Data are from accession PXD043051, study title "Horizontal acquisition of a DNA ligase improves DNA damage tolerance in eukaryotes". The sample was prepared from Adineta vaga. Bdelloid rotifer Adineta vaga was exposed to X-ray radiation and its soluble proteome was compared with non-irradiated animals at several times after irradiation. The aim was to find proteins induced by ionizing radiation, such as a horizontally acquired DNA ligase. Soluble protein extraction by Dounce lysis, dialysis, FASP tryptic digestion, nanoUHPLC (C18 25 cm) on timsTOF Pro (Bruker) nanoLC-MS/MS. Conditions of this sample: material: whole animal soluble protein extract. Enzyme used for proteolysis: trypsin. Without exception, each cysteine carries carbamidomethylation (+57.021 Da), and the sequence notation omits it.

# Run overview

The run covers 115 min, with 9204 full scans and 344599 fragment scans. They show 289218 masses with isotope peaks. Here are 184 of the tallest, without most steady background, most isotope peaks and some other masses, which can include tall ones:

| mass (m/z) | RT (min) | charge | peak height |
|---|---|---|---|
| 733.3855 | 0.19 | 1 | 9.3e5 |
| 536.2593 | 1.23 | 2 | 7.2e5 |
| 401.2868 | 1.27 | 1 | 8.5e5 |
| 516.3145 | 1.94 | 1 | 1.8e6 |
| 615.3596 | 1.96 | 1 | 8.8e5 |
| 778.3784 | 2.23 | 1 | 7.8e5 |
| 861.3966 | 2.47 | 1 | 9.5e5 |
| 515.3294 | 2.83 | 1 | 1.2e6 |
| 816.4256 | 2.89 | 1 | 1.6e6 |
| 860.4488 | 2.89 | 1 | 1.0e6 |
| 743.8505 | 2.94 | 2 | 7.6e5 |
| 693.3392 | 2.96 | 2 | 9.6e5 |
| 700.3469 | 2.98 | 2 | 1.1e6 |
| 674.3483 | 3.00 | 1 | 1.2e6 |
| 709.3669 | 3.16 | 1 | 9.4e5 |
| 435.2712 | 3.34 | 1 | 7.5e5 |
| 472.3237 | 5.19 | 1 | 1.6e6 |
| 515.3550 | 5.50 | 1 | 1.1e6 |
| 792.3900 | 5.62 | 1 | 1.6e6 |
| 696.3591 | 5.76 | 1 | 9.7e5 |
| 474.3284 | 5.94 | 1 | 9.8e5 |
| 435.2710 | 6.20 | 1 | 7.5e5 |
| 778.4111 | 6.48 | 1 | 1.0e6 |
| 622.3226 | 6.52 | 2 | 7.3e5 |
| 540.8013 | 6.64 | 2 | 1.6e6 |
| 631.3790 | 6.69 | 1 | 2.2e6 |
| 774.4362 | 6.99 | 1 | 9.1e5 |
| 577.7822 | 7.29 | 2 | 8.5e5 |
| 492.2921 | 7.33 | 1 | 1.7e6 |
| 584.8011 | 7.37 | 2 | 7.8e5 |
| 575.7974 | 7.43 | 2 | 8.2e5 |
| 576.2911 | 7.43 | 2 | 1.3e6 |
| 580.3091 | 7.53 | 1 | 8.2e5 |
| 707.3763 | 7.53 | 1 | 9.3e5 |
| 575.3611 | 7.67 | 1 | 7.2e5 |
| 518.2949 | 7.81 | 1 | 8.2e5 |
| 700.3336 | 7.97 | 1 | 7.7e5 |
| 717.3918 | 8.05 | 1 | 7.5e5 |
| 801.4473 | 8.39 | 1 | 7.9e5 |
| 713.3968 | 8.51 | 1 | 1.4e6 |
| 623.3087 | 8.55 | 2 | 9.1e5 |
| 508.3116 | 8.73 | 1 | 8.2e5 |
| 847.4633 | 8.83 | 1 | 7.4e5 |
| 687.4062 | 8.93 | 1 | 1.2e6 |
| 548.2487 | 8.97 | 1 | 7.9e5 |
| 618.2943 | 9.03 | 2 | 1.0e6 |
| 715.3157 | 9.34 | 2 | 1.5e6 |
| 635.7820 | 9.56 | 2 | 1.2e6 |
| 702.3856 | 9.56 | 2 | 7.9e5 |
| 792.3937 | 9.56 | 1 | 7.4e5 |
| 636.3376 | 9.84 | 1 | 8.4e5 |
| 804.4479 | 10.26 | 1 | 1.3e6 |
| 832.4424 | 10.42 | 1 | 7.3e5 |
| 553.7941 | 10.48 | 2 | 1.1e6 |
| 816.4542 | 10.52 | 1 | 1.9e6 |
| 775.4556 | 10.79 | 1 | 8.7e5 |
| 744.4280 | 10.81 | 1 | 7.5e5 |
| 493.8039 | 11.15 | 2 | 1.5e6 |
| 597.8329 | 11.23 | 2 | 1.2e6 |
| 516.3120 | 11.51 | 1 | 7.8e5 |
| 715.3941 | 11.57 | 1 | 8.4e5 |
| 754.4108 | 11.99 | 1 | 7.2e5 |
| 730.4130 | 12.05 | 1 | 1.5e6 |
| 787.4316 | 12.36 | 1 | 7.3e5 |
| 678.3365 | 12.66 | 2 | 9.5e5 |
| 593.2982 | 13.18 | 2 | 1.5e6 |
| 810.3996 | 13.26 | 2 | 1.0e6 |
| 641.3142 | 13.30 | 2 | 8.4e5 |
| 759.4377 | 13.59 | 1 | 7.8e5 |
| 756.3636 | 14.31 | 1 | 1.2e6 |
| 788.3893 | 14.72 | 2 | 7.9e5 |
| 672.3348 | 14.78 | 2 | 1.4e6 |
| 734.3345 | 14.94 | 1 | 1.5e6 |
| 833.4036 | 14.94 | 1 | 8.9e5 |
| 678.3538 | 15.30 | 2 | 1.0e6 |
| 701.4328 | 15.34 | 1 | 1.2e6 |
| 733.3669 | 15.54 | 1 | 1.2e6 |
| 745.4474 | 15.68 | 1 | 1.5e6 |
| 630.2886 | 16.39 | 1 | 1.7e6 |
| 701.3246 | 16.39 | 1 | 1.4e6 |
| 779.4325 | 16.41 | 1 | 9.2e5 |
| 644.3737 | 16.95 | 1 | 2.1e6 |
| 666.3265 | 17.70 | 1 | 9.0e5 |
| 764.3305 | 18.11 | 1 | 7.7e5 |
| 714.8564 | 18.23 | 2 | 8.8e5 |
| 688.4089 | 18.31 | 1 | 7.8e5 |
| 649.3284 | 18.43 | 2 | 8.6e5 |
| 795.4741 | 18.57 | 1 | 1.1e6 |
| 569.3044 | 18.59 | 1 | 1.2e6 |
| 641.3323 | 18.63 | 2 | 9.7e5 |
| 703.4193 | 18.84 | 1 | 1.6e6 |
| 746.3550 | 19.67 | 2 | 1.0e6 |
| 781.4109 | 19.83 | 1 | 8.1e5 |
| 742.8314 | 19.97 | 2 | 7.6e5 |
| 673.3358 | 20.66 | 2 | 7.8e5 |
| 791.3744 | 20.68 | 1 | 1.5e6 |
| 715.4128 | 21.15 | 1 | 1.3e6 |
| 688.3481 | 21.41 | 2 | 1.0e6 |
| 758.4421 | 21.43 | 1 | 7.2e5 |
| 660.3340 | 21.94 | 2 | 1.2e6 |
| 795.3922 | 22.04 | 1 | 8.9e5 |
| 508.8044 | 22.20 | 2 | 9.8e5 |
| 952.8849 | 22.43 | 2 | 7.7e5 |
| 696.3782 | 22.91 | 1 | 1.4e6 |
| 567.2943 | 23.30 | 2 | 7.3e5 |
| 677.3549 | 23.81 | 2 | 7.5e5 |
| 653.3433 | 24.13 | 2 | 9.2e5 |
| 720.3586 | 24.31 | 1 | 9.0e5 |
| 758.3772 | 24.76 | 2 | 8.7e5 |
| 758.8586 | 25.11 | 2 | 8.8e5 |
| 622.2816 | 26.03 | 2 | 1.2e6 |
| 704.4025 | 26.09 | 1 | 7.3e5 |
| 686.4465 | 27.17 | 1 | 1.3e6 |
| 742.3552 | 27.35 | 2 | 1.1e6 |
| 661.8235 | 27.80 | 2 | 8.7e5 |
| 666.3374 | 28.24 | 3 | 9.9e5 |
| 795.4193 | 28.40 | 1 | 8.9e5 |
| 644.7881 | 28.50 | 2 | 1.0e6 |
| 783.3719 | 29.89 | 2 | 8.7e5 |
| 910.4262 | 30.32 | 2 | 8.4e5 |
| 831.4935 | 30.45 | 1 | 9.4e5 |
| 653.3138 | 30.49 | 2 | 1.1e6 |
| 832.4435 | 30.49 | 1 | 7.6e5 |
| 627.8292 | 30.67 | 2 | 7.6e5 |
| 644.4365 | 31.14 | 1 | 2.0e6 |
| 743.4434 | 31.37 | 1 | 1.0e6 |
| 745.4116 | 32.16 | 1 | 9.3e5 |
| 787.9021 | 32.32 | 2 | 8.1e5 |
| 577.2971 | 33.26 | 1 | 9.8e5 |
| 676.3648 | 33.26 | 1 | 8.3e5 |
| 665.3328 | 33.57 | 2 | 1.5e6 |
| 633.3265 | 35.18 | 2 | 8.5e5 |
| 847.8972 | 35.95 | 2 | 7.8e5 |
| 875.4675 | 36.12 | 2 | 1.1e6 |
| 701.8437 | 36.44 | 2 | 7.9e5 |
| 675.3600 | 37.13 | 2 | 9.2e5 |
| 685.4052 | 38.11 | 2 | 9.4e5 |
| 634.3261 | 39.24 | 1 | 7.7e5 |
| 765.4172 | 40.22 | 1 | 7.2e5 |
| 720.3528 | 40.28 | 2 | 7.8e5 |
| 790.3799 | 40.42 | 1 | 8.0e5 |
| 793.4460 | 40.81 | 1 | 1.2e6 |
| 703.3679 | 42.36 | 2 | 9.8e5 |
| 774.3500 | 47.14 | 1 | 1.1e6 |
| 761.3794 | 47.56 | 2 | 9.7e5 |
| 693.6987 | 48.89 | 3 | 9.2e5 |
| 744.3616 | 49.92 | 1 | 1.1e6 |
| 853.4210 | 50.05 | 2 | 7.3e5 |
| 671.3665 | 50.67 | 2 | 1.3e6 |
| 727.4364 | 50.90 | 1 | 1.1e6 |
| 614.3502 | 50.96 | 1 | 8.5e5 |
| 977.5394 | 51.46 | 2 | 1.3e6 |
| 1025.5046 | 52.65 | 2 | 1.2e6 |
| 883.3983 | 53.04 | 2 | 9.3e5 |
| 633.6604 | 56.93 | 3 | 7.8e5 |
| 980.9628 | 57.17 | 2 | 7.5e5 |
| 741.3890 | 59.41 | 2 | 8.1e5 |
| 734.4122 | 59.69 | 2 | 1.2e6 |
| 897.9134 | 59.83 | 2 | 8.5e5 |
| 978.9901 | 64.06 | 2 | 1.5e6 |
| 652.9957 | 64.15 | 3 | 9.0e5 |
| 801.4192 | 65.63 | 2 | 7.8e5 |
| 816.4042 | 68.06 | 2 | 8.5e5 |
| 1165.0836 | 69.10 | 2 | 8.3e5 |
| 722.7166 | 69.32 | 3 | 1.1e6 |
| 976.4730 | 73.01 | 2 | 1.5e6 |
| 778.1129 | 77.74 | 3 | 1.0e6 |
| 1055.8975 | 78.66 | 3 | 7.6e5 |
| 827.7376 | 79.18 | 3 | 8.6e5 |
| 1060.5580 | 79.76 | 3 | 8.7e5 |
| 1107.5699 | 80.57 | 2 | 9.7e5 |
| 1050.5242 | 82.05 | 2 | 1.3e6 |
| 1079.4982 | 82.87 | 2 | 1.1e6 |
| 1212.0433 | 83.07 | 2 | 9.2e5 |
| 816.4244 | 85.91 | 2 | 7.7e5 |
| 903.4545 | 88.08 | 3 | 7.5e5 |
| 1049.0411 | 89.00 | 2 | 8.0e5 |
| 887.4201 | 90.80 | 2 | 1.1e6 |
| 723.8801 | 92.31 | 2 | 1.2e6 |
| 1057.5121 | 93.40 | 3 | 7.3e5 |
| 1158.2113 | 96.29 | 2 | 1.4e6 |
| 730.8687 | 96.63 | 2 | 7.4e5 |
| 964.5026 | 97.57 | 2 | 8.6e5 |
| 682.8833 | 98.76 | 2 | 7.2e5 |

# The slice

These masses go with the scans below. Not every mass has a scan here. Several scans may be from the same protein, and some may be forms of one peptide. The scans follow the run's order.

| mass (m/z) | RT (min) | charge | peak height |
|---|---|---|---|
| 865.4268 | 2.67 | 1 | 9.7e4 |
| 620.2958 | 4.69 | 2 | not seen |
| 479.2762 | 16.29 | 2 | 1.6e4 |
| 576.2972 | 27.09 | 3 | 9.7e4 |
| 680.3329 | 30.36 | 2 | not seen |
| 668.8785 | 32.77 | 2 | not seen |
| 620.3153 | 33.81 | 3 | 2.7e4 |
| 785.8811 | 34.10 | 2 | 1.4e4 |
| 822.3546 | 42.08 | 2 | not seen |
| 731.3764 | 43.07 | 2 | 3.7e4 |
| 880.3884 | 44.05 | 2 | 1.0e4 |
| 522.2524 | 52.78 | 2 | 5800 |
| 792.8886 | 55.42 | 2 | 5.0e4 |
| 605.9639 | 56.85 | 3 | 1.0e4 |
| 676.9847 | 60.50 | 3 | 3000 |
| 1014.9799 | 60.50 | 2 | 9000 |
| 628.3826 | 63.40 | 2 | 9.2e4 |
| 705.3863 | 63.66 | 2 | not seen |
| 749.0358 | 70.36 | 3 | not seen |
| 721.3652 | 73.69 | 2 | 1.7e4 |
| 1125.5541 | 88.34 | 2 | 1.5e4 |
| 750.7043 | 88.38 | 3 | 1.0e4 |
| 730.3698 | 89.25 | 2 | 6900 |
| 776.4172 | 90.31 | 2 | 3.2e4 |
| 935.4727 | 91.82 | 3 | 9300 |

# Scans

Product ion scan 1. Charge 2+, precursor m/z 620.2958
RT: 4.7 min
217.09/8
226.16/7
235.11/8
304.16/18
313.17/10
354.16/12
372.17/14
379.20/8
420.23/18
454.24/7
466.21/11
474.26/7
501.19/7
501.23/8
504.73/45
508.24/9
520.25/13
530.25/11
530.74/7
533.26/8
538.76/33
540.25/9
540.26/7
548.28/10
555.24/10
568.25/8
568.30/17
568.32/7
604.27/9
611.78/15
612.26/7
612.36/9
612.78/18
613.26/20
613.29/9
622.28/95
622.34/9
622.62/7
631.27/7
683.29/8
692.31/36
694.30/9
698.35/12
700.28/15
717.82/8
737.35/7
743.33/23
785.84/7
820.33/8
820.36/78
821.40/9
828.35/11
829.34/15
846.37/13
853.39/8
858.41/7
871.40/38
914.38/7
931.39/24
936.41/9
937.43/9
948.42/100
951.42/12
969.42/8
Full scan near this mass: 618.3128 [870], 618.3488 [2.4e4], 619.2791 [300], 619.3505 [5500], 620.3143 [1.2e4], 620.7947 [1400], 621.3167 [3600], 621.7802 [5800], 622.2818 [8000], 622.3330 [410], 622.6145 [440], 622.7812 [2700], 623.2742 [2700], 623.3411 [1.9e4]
Ions assigned: 304.16 -> y2, 692.31 -> y5, 820.36 -> y6, 948.42 -> y7, 538.76 -> y8²⁺, 420.23 -> b3, 548.28 -> b4, 821.40 -> b6, 931.39 -> y7-NH3, 466.21 -> y7-NH3²⁺, 530.25 -> y8-NH3²⁺, 611.78 -> prec-NH3²⁺
Proposed sequence: YKQQCLDER
Chance of being right: 99%

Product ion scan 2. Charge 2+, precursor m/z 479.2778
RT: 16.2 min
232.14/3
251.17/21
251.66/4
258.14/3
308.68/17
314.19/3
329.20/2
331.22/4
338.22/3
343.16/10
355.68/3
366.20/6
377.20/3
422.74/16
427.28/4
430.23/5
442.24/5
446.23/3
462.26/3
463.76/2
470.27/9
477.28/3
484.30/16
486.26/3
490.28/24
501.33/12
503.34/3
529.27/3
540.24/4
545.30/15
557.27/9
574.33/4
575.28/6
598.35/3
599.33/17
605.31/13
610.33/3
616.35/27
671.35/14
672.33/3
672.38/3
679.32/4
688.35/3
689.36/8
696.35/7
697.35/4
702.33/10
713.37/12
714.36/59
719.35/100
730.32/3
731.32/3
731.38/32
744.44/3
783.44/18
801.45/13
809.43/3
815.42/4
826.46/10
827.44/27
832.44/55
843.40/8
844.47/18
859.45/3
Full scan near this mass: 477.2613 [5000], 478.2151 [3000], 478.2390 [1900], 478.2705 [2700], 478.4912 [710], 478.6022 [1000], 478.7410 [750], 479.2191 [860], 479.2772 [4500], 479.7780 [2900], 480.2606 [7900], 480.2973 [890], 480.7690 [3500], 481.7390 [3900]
Ions assigned: 331.22 -> y2, 501.33 -> y4, 251.17 -> y4²⁺, 308.68 -> y5²⁺, 731.38 -> y6, 366.20 -> y6²⁺, 844.47 -> y7, 422.74 -> y7²⁺, 783.44 -> b7, 314.19 -> y2-NH3, 427.28 -> y3-NH3, 484.30 -> y4-NH3, 598.35 -> y5-H2O, 599.33 -> y5-NH3, 713.37 -> y6-H2O, 714.36 -> y6-NH3, 826.46 -> y7-H2O, 827.44 -> y7-NH3, 470.27 -> prec-H2O²⁺, 442.24 -> internal-DGLR
Proposed sequence: IIDDGLRR
Chance of being right: 95%

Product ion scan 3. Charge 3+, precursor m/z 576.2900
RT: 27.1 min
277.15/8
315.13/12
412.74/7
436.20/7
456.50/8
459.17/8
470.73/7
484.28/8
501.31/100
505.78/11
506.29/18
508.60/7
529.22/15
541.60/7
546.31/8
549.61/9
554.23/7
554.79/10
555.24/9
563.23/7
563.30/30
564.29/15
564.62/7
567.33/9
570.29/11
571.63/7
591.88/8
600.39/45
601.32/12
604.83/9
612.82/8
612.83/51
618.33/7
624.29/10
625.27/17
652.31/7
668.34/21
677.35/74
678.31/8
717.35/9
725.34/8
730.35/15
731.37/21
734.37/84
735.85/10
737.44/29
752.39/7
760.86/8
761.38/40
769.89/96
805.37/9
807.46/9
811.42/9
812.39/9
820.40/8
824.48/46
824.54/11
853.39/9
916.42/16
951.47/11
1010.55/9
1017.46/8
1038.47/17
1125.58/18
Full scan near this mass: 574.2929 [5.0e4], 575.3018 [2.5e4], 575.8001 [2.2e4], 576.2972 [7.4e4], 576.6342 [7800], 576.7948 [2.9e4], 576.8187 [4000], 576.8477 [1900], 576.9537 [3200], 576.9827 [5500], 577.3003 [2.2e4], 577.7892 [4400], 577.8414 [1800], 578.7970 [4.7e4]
Ions assigned: 501.31 -> y4, 600.39 -> y5, 737.44 -> y6, 824.48 -> y7, 412.74 -> y7²⁺, 1010.55 -> y8, 505.78 -> y8²⁺, 1125.58 -> y9, 563.30 -> y9²⁺, 612.83 -> y10²⁺, 677.35 -> y11²⁺, 734.37 -> y12²⁺, 769.89 -> y13²⁺, 484.28 -> y4-NH3, 807.46 -> y7-NH3, 554.79 -> y9-NH3²⁺, 668.34 -> y11-H2O²⁺, 761.38 -> y13-NH3²⁺, 570.29 -> prec-H2O³⁺, 315.13 -> internal-ANE
Proposed sequence: STANEVDWSHVPTKR
Chance of being right: 99%

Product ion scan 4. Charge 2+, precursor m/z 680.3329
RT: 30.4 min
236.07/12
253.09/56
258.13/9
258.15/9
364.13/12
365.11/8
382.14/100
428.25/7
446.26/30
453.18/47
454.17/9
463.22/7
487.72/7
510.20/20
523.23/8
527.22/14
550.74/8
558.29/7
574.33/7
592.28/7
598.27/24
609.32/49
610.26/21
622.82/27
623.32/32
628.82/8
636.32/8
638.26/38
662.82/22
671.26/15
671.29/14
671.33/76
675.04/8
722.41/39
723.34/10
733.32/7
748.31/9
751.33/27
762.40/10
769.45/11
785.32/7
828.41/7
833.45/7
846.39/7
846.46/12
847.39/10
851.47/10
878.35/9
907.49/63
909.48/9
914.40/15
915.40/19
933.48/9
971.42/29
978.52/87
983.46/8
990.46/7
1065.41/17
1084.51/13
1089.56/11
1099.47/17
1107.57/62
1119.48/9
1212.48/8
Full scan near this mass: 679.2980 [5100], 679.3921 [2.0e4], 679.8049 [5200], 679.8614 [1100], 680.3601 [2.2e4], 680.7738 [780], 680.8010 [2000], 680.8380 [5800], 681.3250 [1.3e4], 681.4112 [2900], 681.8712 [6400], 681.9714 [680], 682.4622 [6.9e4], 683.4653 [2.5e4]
Ions assigned: 446.26 -> y4, 609.32 -> y5, 722.41 -> y6, 907.49 -> y8, 978.52 -> y9, 1107.57 -> y10, 622.82 -> y11²⁺, 253.09 -> b2, 382.14 -> b3, 453.18 -> b4, 510.20 -> b5, 638.26 -> b6, 751.33 -> b7, 914.40 -> b8, 971.42 -> b9, 1084.51 -> b10, 258.15 -> y2-H2O, 428.25 -> y4-H2O, 833.45 -> y7-NH3, 1089.56 -> y10-H2O, 364.13 -> b3-H2O, 733.32 -> b7-H2O, 598.27 -> b11-H2O²⁺, 610.26 -> a6, 723.34 -> a7, 671.33 -> prec-H2O²⁺, 463.22 -> internal-YGLE, 623.32 -> y11²⁺ iso1
Proposed sequence: DHEAGQLYGLEK
Chance of being right: 99%

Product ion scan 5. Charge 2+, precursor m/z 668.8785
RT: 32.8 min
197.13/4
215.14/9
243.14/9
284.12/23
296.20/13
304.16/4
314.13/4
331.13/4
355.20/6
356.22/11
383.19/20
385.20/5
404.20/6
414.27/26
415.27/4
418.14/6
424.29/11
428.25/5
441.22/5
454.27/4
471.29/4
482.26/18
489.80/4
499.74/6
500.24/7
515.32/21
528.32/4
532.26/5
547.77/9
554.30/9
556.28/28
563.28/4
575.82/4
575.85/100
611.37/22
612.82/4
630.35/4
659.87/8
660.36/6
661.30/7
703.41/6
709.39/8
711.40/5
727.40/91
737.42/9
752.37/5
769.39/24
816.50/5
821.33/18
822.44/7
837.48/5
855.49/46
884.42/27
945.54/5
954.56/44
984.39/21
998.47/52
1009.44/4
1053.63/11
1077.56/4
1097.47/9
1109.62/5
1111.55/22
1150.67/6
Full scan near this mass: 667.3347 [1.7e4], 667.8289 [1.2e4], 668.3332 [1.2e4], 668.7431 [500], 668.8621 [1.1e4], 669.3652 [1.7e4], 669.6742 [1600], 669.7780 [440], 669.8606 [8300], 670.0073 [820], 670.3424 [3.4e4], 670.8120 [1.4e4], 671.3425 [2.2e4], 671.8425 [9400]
Ions assigned: 414.27 -> y4, 515.32 -> y5, 630.35 -> y6, 727.40 -> y7, 855.49 -> y8, 428.25 -> y8²⁺, 954.56 -> y9, 1053.63 -> y10, 1150.67 -> y11, 575.85 -> y11²⁺, 611.37 -> y12²⁺, 284.12 -> b3, 383.19 -> b4, 482.26 -> b5, 822.44 -> b8, 1077.56 -> b11, 709.39 -> y7-H2O, 355.20 -> y7-H2O²⁺, 837.48 -> y8-H2O, 454.27 -> a5, 659.87 -> prec-H2O²⁺, 660.36 -> prec-NH3²⁺, 296.20 -> internal-PVV, 314.13 -> internal-PDT, 424.29 -> internal-PVVK
Proposed sequence: DAPVVKPDTPGLK
Chance of being right: 99%

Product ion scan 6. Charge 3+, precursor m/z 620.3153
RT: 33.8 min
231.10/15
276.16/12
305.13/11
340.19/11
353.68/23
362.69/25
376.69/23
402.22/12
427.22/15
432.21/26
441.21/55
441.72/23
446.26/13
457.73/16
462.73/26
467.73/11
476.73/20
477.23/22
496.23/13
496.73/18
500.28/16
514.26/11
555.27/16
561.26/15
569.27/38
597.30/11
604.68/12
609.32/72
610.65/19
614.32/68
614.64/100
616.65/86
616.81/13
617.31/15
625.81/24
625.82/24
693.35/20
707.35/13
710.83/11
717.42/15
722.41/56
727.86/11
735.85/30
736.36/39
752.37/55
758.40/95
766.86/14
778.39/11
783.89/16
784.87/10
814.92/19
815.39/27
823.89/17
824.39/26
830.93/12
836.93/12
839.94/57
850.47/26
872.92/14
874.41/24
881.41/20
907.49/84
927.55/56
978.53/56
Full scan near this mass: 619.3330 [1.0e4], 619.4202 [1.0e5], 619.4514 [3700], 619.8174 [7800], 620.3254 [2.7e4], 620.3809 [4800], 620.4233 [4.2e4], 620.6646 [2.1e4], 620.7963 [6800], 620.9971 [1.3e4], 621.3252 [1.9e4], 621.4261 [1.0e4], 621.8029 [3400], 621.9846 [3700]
Against scan 4, this peptide measures about 499.27 Da heavier. Shared peaks include scan 4's y4, y5, y6, y8 and y9. Moved by the same mass: scan 4's b2 to 752.37 (b6 here), b3 to 881.41 (b7 here).
Ions assigned: 276.16 -> y2, 446.26 -> y4, 609.32 -> y5, 722.41 -> y6, 850.47 -> y7, 907.49 -> y8, 978.53 -> y9, 814.92 -> y14²⁺, 231.10 -> b2, 500.28 -> b4, 752.37 -> b6, 376.69 -> b6²⁺, 881.41 -> b7, 441.21 -> b7²⁺, 476.73 -> b8²⁺, 569.27 -> b10²⁺, 625.81 -> b11²⁺, 707.35 -> b12²⁺, 735.85 -> b13²⁺, 597.30 -> b5-H2O, 432.21 -> b7-H2O²⁺, 467.73 -> b8-H2O²⁺, 496.23 -> b9-H2O²⁺, 496.73 -> b9-NH3²⁺, 616.81 -> b11-H2O²⁺, 617.31 -> b11-NH3²⁺, 783.89 -> b14-NH3²⁺, 614.32 -> prec-H2O³⁺, 614.64 -> prec-NH3³⁺, 477.23 -> b8²⁺ iso1, 736.36 -> b13²⁺ iso1
Proposed sequence: ETLRDHEAGQLYGLEK
Chance of being right: 99%

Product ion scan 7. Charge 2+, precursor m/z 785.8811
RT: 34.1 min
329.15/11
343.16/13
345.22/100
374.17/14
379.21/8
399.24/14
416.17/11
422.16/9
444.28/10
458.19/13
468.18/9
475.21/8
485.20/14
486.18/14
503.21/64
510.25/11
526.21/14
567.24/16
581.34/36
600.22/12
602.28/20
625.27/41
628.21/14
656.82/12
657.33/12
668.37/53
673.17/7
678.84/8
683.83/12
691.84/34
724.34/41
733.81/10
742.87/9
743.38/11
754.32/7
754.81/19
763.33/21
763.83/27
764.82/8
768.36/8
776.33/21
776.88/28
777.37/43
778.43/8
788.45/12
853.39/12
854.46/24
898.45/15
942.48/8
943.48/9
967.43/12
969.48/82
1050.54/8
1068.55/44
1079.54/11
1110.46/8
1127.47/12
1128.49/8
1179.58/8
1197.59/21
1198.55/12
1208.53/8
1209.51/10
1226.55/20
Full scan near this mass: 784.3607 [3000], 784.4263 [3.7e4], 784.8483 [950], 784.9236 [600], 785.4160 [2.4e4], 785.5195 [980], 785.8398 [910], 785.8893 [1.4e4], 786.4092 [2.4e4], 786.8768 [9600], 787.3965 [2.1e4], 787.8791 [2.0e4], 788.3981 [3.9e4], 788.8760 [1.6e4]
Against scan 3, this peptide measures about 156.10 Da lighter. Moved by the same mass: scan 3's y4 to 345.22 (y3 here), y5 to 444.28 (y4 here), y6 to 581.34 (y5 here), y7 to 668.37 (y6 here), y8 to 854.46 (y7 here).
Ions assigned: 345.22 -> y3, 444.28 -> y4, 581.34 -> y5, 668.37 -> y6, 854.46 -> y7, 969.48 -> y8, 1068.55 -> y9, 1197.59 -> y10, 691.84 -> y12²⁺, 374.17 -> b4, 503.21 -> b5, 602.28 -> b6, 1127.47 -> b10, 1226.55 -> b11, 1050.54 -> y9-H2O, 1179.58 -> y10-H2O, 485.20 -> b5-H2O, 486.18 -> b5-NH3, 1110.46 -> b10-NH3, 1208.53 -> b11-H2O, 1209.51 -> b11-NH3, 475.21 -> a5, 1198.55 -> a11, 776.88 -> prec-H2O²⁺, 777.37 -> prec-NH3²⁺, 343.16 -> internal-NEV, 458.19 -> internal-NEVD, 510.25 -> internal-WSHV, 526.21 -> internal-DWSH
Proposed sequence: STANEVDWSHVPTK
Chance of being right: 99%

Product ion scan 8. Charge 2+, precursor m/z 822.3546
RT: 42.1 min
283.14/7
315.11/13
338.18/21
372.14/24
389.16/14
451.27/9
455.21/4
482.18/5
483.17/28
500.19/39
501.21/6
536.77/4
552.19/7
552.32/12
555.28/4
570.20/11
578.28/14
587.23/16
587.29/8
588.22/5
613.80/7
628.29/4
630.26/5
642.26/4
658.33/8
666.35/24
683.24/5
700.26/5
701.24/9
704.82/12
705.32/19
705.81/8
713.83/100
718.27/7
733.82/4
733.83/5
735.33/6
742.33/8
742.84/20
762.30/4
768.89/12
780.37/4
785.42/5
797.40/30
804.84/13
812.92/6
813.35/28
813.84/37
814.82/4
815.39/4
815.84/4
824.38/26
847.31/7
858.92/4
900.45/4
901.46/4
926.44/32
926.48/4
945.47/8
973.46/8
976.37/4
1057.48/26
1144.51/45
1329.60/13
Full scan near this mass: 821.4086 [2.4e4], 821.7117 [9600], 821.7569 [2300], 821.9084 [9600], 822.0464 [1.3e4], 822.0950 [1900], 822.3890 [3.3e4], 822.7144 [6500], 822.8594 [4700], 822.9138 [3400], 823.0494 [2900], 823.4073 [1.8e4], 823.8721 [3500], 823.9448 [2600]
Ions assigned: 338.18 -> y2, 451.27 -> y3, 552.32 -> y4, 666.35 -> y5, 797.40 -> y6, 926.44 -> y7, 1057.48 -> y8, 1144.51 -> y9, 1329.60 -> y11, 713.83 -> y12²⁺, 742.33 -> y13²⁺, 315.11 -> b3, 372.14 -> b4, 500.19 -> b5, 587.23 -> b6, 718.27 -> b7, 847.31 -> b8, 780.37 -> y6-NH3, 455.21 -> y7-NH3²⁺, 704.82 -> y12-H2O²⁺, 705.32 -> y12-NH3²⁺, 733.82 -> y13-NH3²⁺, 482.18 -> b5-H2O, 483.17 -> b5-NH3, 570.20 -> b6-NH3, 700.26 -> b7-H2O, 701.24 -> b7-NH3, 813.35 -> prec-H2O²⁺, 813.84 -> prec-NH3²⁺, 283.14 -> internal-PGQ, 501.21 -> internal-PGQSM, 630.26 -> internal-PGQSME
Proposed sequence: CGPGQSMEMNTLYR
Chance of being right: 99%

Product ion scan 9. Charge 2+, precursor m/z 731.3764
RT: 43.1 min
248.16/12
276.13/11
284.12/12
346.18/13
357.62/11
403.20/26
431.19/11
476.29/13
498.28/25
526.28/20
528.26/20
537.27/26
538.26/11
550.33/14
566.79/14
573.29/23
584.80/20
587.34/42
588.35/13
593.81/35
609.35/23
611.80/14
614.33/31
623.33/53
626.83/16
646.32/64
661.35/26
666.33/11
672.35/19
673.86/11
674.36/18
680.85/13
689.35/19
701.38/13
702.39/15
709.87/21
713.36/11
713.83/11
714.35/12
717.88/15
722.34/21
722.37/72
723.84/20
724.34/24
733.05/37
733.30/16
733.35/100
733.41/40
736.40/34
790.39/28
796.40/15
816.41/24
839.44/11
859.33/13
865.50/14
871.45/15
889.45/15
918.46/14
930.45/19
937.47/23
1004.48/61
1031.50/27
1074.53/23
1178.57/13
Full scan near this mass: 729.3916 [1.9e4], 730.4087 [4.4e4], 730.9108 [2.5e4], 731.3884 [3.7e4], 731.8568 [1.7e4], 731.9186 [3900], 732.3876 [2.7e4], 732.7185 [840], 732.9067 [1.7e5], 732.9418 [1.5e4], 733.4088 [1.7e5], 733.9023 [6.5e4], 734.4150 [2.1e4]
Ions assigned: none
Proposed sequence: no peptide assigned
A peptide near this m/z would explain some peaks: GPEFTNDNPLETK (2+), giving 284.12 -> b3, 431.19 -> b4, 587.34 -> y5, 701.38 -> y6, 816.41 -> y7, 930.45 -> y8, 1031.50 -> y9, 1178.57 -> y10

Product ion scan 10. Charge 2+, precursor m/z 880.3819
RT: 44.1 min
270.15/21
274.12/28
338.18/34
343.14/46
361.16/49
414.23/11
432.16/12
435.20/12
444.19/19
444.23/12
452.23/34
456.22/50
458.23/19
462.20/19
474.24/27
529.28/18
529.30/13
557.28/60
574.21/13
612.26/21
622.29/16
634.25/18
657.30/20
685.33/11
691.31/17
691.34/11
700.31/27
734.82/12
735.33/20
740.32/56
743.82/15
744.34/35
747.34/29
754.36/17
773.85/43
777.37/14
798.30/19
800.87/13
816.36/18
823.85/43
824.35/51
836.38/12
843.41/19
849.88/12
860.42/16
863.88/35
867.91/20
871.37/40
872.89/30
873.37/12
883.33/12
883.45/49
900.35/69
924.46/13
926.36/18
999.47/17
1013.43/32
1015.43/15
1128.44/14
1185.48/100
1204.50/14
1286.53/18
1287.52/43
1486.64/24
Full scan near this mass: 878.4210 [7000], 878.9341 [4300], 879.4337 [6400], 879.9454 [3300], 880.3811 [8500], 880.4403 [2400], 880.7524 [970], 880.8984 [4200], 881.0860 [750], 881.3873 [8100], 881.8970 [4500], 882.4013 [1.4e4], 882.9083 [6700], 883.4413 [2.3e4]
Ions assigned: 338.18 -> y2, 452.23 -> y3, 612.26 -> y4, 740.32 -> y5, 900.35 -> y6, 1013.43 -> y7, 1128.44 -> y8, 1185.48 -> y9, 1286.53 -> y10, 700.31 -> y11²⁺, 1486.64 -> y12, 743.82 -> y12²⁺, 823.85 -> y13²⁺, 274.12 -> b2, 361.16 -> b3, 474.24 -> b4, 747.34 -> b7, 860.42 -> b8, 435.20 -> y3-NH3, 883.33 -> y6-NH3, 691.31 -> y11-H2O²⁺, 734.82 -> y12-H2O²⁺, 343.14 -> b3-H2O, 456.22 -> b4-H2O, 557.28 -> b5-H2O, 871.37 -> prec-H2O²⁺, 462.20 -> internal-CSLT, 735.33 -> y12-H2O²⁺ iso1, 824.35 -> y13²⁺ iso1
Proposed sequence: ICSLTGDLCQCNYR
Chance of being right: 99%

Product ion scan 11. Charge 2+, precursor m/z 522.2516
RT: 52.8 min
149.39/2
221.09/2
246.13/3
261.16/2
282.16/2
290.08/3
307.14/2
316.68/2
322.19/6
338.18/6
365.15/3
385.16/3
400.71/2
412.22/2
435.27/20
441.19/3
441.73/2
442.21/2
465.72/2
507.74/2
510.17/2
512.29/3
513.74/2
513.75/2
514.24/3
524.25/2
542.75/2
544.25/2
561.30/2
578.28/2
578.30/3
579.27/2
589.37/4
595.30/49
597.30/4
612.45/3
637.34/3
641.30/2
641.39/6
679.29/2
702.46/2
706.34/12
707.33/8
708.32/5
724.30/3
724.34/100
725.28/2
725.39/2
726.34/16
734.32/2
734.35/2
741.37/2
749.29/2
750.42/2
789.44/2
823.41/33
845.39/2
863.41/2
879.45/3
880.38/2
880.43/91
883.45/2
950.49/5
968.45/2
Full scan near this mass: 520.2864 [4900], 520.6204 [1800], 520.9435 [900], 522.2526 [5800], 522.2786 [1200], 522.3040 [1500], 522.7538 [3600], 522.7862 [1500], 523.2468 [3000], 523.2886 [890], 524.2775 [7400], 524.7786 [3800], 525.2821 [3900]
Ions assigned: 322.19 -> y2, 435.27 -> y3, 595.30 -> y4, 724.34 -> y5, 823.41 -> y6, 412.22 -> y6²⁺, 880.43 -> y7, 221.09 -> b2, 578.28 -> y4-NH3, 706.34 -> y5-H2O, 707.33 -> y5-NH3, 863.41 -> y7-NH3, 513.74 -> prec-NH3²⁺, 261.16 -> internal-LF, 290.08 -> internal-EC
Proposed sequence: YGVECLFR
Chance of being right: 99%

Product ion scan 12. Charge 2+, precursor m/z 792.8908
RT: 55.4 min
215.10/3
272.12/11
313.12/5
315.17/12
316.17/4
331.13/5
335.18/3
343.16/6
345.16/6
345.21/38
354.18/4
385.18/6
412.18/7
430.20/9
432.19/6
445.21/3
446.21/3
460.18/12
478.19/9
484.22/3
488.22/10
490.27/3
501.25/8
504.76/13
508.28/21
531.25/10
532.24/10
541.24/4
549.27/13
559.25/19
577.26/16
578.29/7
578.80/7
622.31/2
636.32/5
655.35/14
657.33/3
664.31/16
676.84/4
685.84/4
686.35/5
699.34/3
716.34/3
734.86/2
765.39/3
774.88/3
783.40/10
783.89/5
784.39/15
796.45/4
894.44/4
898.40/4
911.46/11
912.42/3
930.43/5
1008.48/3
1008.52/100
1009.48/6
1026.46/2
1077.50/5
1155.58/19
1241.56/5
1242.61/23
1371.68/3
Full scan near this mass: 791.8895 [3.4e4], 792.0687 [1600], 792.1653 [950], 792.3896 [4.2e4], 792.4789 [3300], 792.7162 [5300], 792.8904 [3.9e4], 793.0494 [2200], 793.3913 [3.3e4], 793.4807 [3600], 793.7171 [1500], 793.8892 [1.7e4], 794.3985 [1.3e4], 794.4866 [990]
Ions assigned: 345.21 -> y3, 508.28 -> y4, 655.35 -> y5, 783.40 -> y6, 911.46 -> y7, 1008.52 -> y8, 504.76 -> y8²⁺, 1155.58 -> y9, 578.29 -> y9²⁺, 1242.61 -> y10, 657.33 -> y11²⁺, 685.84 -> y12²⁺, 215.10 -> b2, 272.12 -> b3, 343.16 -> b4, 430.20 -> b5, 577.26 -> b6, 930.43 -> b9, 1077.50 -> b10, 490.27 -> y4-H2O, 765.39 -> y6-H2O, 894.44 -> y7-NH3, 676.84 -> y12-H2O²⁺, 412.18 -> b5-H2O, 559.25 -> b6-H2O, 912.42 -> b9-H2O, 315.17 -> a4, 549.27 -> a6, 783.89 -> prec-H2O²⁺, 784.39 -> prec-NH3²⁺, 331.13 -> internal-DGAS, 354.18 -> internal-PQQ, 501.25 -> internal-FPQQ, 664.31 -> internal-PQQFY, 578.80 -> y9²⁺ iso1, 686.35 -> y12²⁺ iso1
Proposed sequence: VDGASFPQQFYPTK
Chance of being right: 99%

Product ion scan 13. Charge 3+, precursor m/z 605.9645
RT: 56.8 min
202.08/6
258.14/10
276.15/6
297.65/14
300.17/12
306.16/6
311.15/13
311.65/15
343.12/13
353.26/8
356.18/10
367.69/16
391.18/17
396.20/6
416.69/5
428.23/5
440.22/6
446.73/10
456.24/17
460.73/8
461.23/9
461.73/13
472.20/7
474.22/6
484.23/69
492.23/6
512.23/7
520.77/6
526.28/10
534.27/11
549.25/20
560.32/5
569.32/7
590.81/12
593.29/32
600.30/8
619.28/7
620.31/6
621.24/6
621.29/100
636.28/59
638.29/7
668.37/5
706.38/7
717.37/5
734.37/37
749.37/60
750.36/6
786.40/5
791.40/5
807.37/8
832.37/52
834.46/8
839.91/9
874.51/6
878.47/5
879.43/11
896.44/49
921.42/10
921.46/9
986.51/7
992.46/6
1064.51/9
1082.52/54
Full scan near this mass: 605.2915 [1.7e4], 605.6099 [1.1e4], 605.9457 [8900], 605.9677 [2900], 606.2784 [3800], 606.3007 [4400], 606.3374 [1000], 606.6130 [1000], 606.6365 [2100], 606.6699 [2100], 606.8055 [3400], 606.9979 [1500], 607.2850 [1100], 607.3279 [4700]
Ions assigned: 276.15 -> y2, 391.18 -> y3, 492.23 -> y4, 549.25 -> y5, 636.28 -> y6, 749.37 -> y7, 896.44 -> y8, 1082.52 -> y9, 839.91 -> y14²⁺, 356.18 -> b3, 484.23 -> b4, 621.29 -> b5, 311.15 -> b5²⁺, 734.37 -> b6, 367.69 -> b6²⁺, 460.73 -> b7²⁺, 534.27 -> b8²⁺, 590.81 -> b9²⁺, 258.14 -> y2-H2O, 474.22 -> y4-H2O, 440.22 -> y8-NH3²⁺, 1064.51 -> y9-H2O, 456.24 -> a4, 593.29 -> a5, 706.38 -> a6, 600.30 -> prec-NH3³⁺, 300.17 -> internal-IW, 526.28 -> internal-FQHI, 461.23 -> b7²⁺ iso1
Proposed sequence: HAFQHIWFLSGTDQ[Deamidated]K
Chance of being right: 50%
Alternatives: HAFQHIWFISGTDQ[Deamidated]K (50%)
The I/L forms fit the peaks equally well.

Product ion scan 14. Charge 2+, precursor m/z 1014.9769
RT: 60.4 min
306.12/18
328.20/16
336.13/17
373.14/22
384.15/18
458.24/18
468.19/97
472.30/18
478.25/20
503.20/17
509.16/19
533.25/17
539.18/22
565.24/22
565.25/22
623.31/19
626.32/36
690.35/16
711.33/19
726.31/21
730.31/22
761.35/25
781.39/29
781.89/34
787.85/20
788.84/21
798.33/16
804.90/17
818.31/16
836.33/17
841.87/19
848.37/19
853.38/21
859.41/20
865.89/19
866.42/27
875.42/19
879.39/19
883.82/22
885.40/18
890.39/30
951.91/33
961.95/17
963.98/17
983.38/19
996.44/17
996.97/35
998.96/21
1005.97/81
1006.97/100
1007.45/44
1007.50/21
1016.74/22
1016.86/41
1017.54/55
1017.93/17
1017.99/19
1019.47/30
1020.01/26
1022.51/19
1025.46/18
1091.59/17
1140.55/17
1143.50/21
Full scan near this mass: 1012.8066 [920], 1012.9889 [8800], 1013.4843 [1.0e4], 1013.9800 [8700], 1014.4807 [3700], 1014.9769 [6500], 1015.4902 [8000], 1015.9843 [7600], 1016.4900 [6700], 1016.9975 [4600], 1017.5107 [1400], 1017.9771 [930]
Ions assigned: 623.31 -> y5, 866.42 -> y7, 781.39 -> y14²⁺, 468.19 -> b4, 565.24 -> b5, 761.35 -> b7, 890.39 -> b8, 336.13 -> b3-H2O, 1005.97 -> prec-H2O²⁺, 781.89 -> y14²⁺ iso1
Proposed sequence: HSENPPVESSVGWVFDSR
Chance of being right: 90%

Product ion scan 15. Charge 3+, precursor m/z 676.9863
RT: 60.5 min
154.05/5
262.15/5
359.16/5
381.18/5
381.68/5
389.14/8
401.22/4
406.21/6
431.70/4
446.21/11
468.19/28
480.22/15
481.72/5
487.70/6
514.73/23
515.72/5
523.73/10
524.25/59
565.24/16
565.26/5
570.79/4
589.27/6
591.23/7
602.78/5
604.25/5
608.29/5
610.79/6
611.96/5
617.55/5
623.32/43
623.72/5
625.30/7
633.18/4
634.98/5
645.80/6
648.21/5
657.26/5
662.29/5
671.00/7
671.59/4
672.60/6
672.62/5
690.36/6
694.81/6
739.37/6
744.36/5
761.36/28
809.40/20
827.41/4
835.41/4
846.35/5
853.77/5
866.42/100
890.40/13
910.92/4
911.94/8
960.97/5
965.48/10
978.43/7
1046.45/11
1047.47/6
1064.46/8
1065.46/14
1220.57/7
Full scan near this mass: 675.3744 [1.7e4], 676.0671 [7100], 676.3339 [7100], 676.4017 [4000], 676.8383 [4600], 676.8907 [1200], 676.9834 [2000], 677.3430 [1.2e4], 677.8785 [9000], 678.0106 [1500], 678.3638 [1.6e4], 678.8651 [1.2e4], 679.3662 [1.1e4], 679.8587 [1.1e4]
Same neutral mass as scan 14, at another charge and at about the same time. Recurring here: scan 14's b4, b5, b7, b8, y5 and y7.
Ions assigned: 262.15 -> y2, 524.25 -> y4, 623.32 -> y5, 809.40 -> y6, 866.42 -> y7, 965.48 -> y8, 468.19 -> b4, 565.24 -> b5, 662.29 -> b6, 761.36 -> b7, 381.18 -> b7²⁺, 890.40 -> b8, 1064.46 -> b10, 1220.57 -> b12, 610.79 -> b12²⁺, 359.16 -> y3-H2O, 480.22 -> b9-H2O²⁺, 1046.45 -> b10-H2O, 523.73 -> b10-H2O²⁺, 694.81 -> b13-H2O²⁺, 744.36 -> b14-H2O²⁺
Proposed sequence: HSENPPVESSVGWVFDSR
Chance of being right: 99%

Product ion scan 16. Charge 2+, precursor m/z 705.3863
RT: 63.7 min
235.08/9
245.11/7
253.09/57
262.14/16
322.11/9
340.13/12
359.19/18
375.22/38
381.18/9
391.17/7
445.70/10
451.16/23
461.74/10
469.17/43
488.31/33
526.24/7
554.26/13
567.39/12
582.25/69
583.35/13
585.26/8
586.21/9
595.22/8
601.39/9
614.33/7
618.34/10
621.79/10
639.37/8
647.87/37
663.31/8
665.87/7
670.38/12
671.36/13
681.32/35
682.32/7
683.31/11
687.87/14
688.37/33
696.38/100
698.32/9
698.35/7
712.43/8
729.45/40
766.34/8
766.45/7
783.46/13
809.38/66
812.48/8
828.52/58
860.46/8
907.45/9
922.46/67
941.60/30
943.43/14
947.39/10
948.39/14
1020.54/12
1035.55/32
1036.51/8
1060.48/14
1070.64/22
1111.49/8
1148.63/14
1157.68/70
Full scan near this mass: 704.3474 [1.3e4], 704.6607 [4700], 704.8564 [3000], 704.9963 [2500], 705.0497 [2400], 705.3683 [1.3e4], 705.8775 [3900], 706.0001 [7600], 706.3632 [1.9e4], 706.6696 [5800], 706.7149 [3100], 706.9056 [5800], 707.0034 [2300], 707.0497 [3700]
Ions assigned: 262.14 -> y2, 375.22 -> y3, 488.31 -> y4, 601.39 -> y5, 729.45 -> y6, 828.52 -> y7, 941.60 -> y8, 1070.64 -> y9, 1157.68 -> y10, 647.87 -> y11²⁺, 253.09 -> b2, 340.13 -> b3, 469.17 -> b4, 582.25 -> b5, 681.32 -> b6, 809.38 -> b7, 922.46 -> b8, 461.74 -> b8²⁺, 1035.55 -> b9, 1148.63 -> b10, 245.11 -> y2-NH3, 712.43 -> y6-NH3, 235.08 -> b2-H2O, 322.11 -> b3-H2O, 451.16 -> b4-H2O, 663.31 -> b6-H2O, 696.38 -> prec-H2O²⁺
Proposed sequence: DHSEIVQLLIDK
Chance of being right: 50%
Alternatives: DHSELVQLLIDK (50%)
The I/L forms fit the peaks equally well.

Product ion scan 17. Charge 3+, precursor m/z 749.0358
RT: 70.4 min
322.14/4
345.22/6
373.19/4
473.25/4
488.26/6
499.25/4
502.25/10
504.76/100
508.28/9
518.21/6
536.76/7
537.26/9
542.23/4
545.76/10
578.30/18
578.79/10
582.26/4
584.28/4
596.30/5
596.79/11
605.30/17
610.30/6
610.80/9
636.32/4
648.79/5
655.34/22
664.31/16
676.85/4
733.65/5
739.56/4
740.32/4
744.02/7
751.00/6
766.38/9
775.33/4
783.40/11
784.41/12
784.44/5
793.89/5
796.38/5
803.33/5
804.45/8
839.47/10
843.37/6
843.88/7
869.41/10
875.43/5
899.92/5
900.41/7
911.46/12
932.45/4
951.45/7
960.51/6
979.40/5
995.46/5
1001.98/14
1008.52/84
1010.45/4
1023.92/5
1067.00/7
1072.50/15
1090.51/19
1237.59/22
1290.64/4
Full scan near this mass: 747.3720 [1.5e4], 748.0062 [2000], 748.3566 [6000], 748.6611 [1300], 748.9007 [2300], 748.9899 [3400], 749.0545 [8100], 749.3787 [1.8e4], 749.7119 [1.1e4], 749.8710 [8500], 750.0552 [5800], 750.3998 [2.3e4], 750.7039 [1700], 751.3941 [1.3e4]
Compared with scan 12, the neutral mass is about 660.32 Da heavier. Shared peaks include scan 12's y3, y4, y5, y6, y7, y8, y8²⁺ and y9²⁺. Shifted by that mass: that scan's b2 to 875.43 (b7 here), b3 to 932.45 (b8 here), b5 to 1090.51 (b10 here), b6 to 1237.59 (b11 here).
Ions assigned: 345.22 -> y3, 508.28 -> y4, 655.34 -> y5, 783.40 -> y6, 911.46 -> y7, 1008.52 -> y8, 504.76 -> y8²⁺, 578.30 -> y9²⁺, 1001.98 -> y17²⁺, 875.43 -> b7, 932.45 -> b8, 502.25 -> b9²⁺, 1090.51 -> b10, 545.76 -> b10²⁺, 1237.59 -> b11, 869.41 -> b15²⁺, 766.38 -> y6-NH3, 676.85 -> y12-H2O²⁺, 1072.50 -> b10-H2O, 536.76 -> b10-H2O²⁺, 537.26 -> b10-NH3²⁺, 610.30 -> b11-H2O²⁺, 373.19 -> internal-FPQ, 664.31 -> internal-PQQFY
Proposed sequence: LEDFRVDGASFPQQFYPTK
Chance of being right: 99%

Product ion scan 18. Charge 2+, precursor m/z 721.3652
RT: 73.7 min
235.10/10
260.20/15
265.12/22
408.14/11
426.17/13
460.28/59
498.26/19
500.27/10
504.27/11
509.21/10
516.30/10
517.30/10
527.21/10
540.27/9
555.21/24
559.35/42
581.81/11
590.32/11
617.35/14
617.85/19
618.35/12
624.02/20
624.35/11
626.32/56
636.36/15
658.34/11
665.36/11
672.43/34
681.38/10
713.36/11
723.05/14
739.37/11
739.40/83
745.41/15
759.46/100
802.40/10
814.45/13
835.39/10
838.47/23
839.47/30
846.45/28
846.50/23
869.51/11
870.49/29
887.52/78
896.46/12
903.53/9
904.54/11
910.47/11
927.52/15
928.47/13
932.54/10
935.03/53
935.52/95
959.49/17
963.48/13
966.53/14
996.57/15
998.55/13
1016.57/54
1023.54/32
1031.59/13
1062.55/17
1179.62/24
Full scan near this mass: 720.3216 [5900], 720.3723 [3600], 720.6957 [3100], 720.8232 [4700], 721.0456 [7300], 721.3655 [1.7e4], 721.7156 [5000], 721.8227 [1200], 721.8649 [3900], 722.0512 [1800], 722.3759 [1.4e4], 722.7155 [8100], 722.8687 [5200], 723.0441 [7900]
Ions assigned: 260.20 -> y2, 460.28 -> y4, 559.35 -> y5, 672.43 -> y6, 759.46 -> y7, 887.52 -> y8, 555.21 -> b4, 869.51 -> y8-H2O, 870.49 -> y8-NH3, 527.21 -> a4, 408.14 -> internal-EYD
Proposed sequence: FEYDQSLVEALK
Chance of being right: 98%

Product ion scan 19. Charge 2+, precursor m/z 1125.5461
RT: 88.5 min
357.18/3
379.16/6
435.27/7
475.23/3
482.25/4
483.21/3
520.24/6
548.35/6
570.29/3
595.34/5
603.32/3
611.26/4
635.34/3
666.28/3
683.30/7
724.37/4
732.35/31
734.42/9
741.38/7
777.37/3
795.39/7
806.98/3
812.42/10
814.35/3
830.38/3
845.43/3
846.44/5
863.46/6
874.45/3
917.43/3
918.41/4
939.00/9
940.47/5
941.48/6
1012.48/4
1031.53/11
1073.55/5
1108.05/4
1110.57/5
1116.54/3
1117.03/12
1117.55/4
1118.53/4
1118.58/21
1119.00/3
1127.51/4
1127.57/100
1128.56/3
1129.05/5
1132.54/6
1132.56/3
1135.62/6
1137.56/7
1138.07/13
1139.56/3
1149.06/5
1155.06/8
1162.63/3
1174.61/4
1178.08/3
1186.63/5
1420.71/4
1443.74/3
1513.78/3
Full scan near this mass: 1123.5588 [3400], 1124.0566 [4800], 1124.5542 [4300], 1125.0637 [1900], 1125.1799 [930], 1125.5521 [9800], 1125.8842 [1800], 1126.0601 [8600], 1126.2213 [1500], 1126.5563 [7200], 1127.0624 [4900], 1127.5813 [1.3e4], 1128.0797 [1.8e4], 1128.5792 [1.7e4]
Ions assigned: 435.27 -> y3, 548.35 -> y4, 734.42 -> y6, 863.46 -> y7, 1420.71 -> y12, 357.18 -> b3, 520.24 -> b4, 683.30 -> b5, 830.38 -> b6, 846.44 -> y7-NH3, 1073.55 -> y9-NH3, 666.28 -> b5-NH3, 1116.54 -> prec-H2O²⁺, 1117.03 -> prec-NH3²⁺
Proposed sequence: QVEYYFSNENLEADIFLR
Chance of being right: 90%

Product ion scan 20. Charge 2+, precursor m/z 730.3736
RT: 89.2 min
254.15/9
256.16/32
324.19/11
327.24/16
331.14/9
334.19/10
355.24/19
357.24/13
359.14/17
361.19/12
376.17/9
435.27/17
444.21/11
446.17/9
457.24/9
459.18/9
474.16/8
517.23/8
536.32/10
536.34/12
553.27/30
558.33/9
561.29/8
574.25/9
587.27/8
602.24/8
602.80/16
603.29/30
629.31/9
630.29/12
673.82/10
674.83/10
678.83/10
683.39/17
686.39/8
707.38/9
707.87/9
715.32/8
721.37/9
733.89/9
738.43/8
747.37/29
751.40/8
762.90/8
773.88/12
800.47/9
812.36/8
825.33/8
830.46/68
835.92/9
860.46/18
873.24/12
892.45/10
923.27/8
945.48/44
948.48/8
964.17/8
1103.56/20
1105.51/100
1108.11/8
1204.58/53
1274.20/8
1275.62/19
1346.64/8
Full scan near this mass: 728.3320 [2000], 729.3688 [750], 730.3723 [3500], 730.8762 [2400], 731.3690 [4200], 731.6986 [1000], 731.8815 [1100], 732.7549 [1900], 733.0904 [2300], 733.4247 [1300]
Ions assigned: 435.27 -> y3, 536.32 -> y4, 683.39 -> y5, 830.46 -> y6, 945.48 -> y7, 1105.51 -> y8, 553.27 -> y8²⁺, 1204.58 -> y9, 602.80 -> y9²⁺, 1275.62 -> y10, 1346.64 -> y11, 673.82 -> y11²⁺, 256.16 -> b3, 355.24 -> b4, 630.29 -> b6, 629.31 -> y10-H2O²⁺, 721.37 -> prec-H2O²⁺, 331.14 -> internal-AVC, 446.17 -> internal-AVCD
Proposed sequence: IAAVCDFFTFIR
Chance of being right: 99%

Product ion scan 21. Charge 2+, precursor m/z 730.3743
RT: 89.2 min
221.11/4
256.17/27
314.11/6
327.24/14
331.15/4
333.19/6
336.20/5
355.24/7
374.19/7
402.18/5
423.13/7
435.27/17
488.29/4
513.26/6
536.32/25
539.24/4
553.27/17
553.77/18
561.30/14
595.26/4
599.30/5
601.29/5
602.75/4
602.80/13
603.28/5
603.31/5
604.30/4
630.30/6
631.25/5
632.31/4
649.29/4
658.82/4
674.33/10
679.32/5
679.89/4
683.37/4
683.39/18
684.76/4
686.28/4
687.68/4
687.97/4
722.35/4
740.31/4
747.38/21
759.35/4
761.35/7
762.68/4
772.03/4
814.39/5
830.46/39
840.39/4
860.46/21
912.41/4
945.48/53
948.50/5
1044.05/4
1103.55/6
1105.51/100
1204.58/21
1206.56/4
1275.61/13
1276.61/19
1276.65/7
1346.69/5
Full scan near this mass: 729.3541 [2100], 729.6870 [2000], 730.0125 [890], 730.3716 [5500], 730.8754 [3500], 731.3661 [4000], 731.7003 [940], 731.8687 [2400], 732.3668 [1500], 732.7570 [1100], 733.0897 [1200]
The same precursor as scan 20 and at about the same time. Shared peaks include scan 20's y5, y6, y7, y8, y8²⁺, y9, y9²⁺ and y10.
Ions assigned: 435.27 -> y3, 536.32 -> y4, 683.39 -> y5, 830.46 -> y6, 945.48 -> y7, 1105.51 -> y8, 553.27 -> y8²⁺, 1204.58 -> y9, 602.80 -> y9²⁺, 1275.61 -> y10, 256.17 -> b3, 355.24 -> b4, 759.35 -> b7-H2O, 327.24 -> a4, 331.15 -> internal-AVC, 402.18 -> internal-AAVC, 423.13 -> internal-CDF, 553.77 -> y8²⁺ iso1, 1276.61 -> y10 iso1
Proposed sequence: IAAVCDFFTFIR
Chance of being right: 99%

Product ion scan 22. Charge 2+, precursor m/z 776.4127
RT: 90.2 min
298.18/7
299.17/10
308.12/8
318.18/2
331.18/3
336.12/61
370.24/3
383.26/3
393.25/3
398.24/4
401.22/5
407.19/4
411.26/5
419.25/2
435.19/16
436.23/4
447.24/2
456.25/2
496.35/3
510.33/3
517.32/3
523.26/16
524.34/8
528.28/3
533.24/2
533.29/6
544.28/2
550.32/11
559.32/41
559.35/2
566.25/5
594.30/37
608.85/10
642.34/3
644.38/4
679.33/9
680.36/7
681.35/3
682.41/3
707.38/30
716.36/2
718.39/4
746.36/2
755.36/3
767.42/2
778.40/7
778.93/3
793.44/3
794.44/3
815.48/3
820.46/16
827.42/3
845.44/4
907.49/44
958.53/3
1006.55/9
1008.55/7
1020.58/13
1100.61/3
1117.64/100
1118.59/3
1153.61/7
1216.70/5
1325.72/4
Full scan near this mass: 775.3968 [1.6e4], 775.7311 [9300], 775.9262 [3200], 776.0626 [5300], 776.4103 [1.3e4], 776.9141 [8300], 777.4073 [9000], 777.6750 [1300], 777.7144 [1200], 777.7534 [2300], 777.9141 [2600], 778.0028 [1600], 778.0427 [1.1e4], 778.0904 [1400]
Ions assigned: 436.23 -> y3, 523.26 -> y4, 594.30 -> y5, 707.38 -> y6, 820.46 -> y7, 907.49 -> y8, 1020.58 -> y9, 1117.64 -> y10, 559.32 -> y10²⁺, 1216.70 -> y11, 608.85 -> y11²⁺, 336.12 -> b3, 435.19 -> b4, 845.44 -> b8, 958.53 -> b9, 1100.61 -> y10-NH3, 550.32 -> y10-H2O²⁺, 827.42 -> b8-H2O, 308.12 -> a3, 407.19 -> a4, 767.42 -> prec-H2O²⁺, 298.18 -> internal-PLS, 411.26 -> internal-PLSL, 524.34 -> internal-PLSLI
Proposed sequence: DGYVPLSLIASFNR
Chance of being right: 99%
Apparently also in the isolation window: VQAVFVNIFGGIMR (2+), giving 299.17 -> b3, 398.24 -> b4, 533.29 -> y5, 644.38 -> b6, 680.36 -> y6, 793.44 -> y7, 1006.55 -> y9, 1153.61 -> y10

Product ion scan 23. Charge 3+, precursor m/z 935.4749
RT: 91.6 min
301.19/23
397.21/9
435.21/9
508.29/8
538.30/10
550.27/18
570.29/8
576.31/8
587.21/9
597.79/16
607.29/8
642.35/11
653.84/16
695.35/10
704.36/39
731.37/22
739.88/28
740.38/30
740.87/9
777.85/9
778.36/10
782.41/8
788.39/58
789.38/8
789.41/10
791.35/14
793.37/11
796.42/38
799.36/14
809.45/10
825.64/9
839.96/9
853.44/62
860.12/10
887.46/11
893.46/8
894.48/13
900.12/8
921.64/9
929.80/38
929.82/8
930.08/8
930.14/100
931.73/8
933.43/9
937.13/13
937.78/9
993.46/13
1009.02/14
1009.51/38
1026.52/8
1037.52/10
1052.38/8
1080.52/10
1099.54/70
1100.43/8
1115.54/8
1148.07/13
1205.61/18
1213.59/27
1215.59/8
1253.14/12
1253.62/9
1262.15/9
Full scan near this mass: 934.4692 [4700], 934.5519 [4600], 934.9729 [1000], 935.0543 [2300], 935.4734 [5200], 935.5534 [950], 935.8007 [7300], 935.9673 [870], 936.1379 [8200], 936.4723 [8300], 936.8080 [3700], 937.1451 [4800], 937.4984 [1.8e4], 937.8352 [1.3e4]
Ions assigned: 301.19 -> y3, 576.31 -> y5, 788.39 -> y7, 887.46 -> y8, 1099.54 -> y10, 550.27 -> y10²⁺, 1213.59 -> y11, 607.29 -> y11²⁺, 653.84 -> b11²⁺, 704.36 -> b12²⁺, 739.88 -> b13²⁺, 796.42 -> b14²⁺, 853.44 -> b15²⁺, 1009.02 -> b18²⁺, 695.35 -> b12-H2O²⁺, 893.46 -> b16-NH3²⁺, 929.80 -> prec-NH3³⁺, 740.38 -> b13²⁺ iso1, 930.14 -> prec-NH3³⁺ iso1
Proposed sequence: WPLIMDVSNHLTALNPDVPDFQPGK
Chance of being right: 90%

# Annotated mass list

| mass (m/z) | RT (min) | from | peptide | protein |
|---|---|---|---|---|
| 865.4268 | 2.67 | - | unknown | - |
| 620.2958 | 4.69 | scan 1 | YKQQCLDER | HTH La-type RNA-binding domain-containing protein (A0A813PSH0) |
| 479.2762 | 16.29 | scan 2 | IIDDGLRR | a variant or close relative of HTH La-type RNA-binding domain-containing protein (A0A813PSH0) |
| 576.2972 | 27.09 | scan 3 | STANEVDWSHVPTKR | HTH La-type RNA-binding domain-containing protein (A0A813PSH0) |
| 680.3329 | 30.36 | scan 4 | DHEAGQLYGLEK | HTH La-type RNA-binding domain-containing protein (A0A813PSH0) |
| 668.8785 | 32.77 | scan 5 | DAPVVKPDTPGLK | HTH La-type RNA-binding domain-containing protein (A0A813PSH0) |
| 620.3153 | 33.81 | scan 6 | ETLRDHEAGQLYGLEK | HTH La-type RNA-binding domain-containing protein (A0A813PSH0) |
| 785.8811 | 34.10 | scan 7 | STANEVDWSHVPTK | HTH La-type RNA-binding domain-containing protein (A0A813PSH0) |
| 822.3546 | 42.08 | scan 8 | CGPGQSMEMNTLYR | HTH La-type RNA-binding domain-containing protein (A0A813PSH0) |
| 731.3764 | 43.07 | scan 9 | unknown | - |
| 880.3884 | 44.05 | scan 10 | ICSLTGDLCQCNYR | GDP/GTP exchange factor Sec2 N-terminal domain-containing protein (A0A814F4N2) |
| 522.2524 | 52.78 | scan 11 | YGVECLFR | a variant or close relative of HTH La-type RNA-binding domain-containing protein (A0A813PSH0) |
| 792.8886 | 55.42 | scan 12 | VDGASFPQQFYPTK | HTH La-type RNA-binding domain-containing protein (A0A813PSH0) |
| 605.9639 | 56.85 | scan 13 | HAFQHIWFLSGTDQ[Deamidated]K (I or L uncertain) | NAD(P)(+)--arginine ADP-ribosyltransferase (A0A815SBW1) |
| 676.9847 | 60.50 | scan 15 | HSENPPVESSVGWVFDSR | a variant or close relative of HTH La-type RNA-binding domain-containing protein (A0A813PSH0) |
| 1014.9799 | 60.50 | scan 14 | HSENPPVESSVGWVFDSR | a variant or close relative of HTH La-type RNA-binding domain-containing protein (A0A813PSH0) |
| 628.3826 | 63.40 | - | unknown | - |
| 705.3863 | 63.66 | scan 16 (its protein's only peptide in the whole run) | DHSEIVQLLIDK (I or L uncertain) | Uncharacterized protein (A0A816FDW6) (rests on one peptide) |
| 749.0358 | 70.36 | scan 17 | LEDFRVDGASFPQQFYPTK | HTH La-type RNA-binding domain-containing protein (A0A813PSH0) |
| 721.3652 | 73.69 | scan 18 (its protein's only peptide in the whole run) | FEYDQSLVEALK | Uncharacterized protein (A0A815HTE8) (rests on one peptide) |
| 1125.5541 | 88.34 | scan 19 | QVEYYFSNENLEADIFLR | a variant or close relative of HTH La-type RNA-binding domain-containing protein (A0A813PSH0) |
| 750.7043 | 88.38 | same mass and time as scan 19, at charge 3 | QVEYYFSNENLEADIFLR | a variant or close relative of HTH La-type RNA-binding domain-containing protein (A0A813PSH0) |
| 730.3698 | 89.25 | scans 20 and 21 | IAAVCDFFTFIR | GDP/GTP exchange factor Sec2 N-terminal domain-containing protein (A0A814F4N2) |
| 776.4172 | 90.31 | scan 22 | DGYVPLSLIASFNR | HTH La-type RNA-binding domain-containing protein (A0A813PSH0) |
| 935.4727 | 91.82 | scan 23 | WPLIMDVSNHLTALNPDVPDFQPGK | HTH La-type RNA-binding domain-containing protein (A0A813PSH0) |

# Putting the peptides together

- Scans 1, 2, 3, 4, 5, 6, 7, 8, 11, 12, 14, 15, 17, 19, 22 and 23: 15 peptides of HTH La-type RNA-binding domain-containing protein (BJG266_LOCUS2793, A0A813PSH0, Adineta steineri) or of its close relatives.
- Scans 10, 20 and 21: 2 peptides of GDP/GTP exchange factor Sec2 N-terminal domain-containing protein (XAT740_LOCUS11916, A0A814F4N2, Adineta ricciae). These scans cover residues 291-304 and 324-335 of its 367 residues.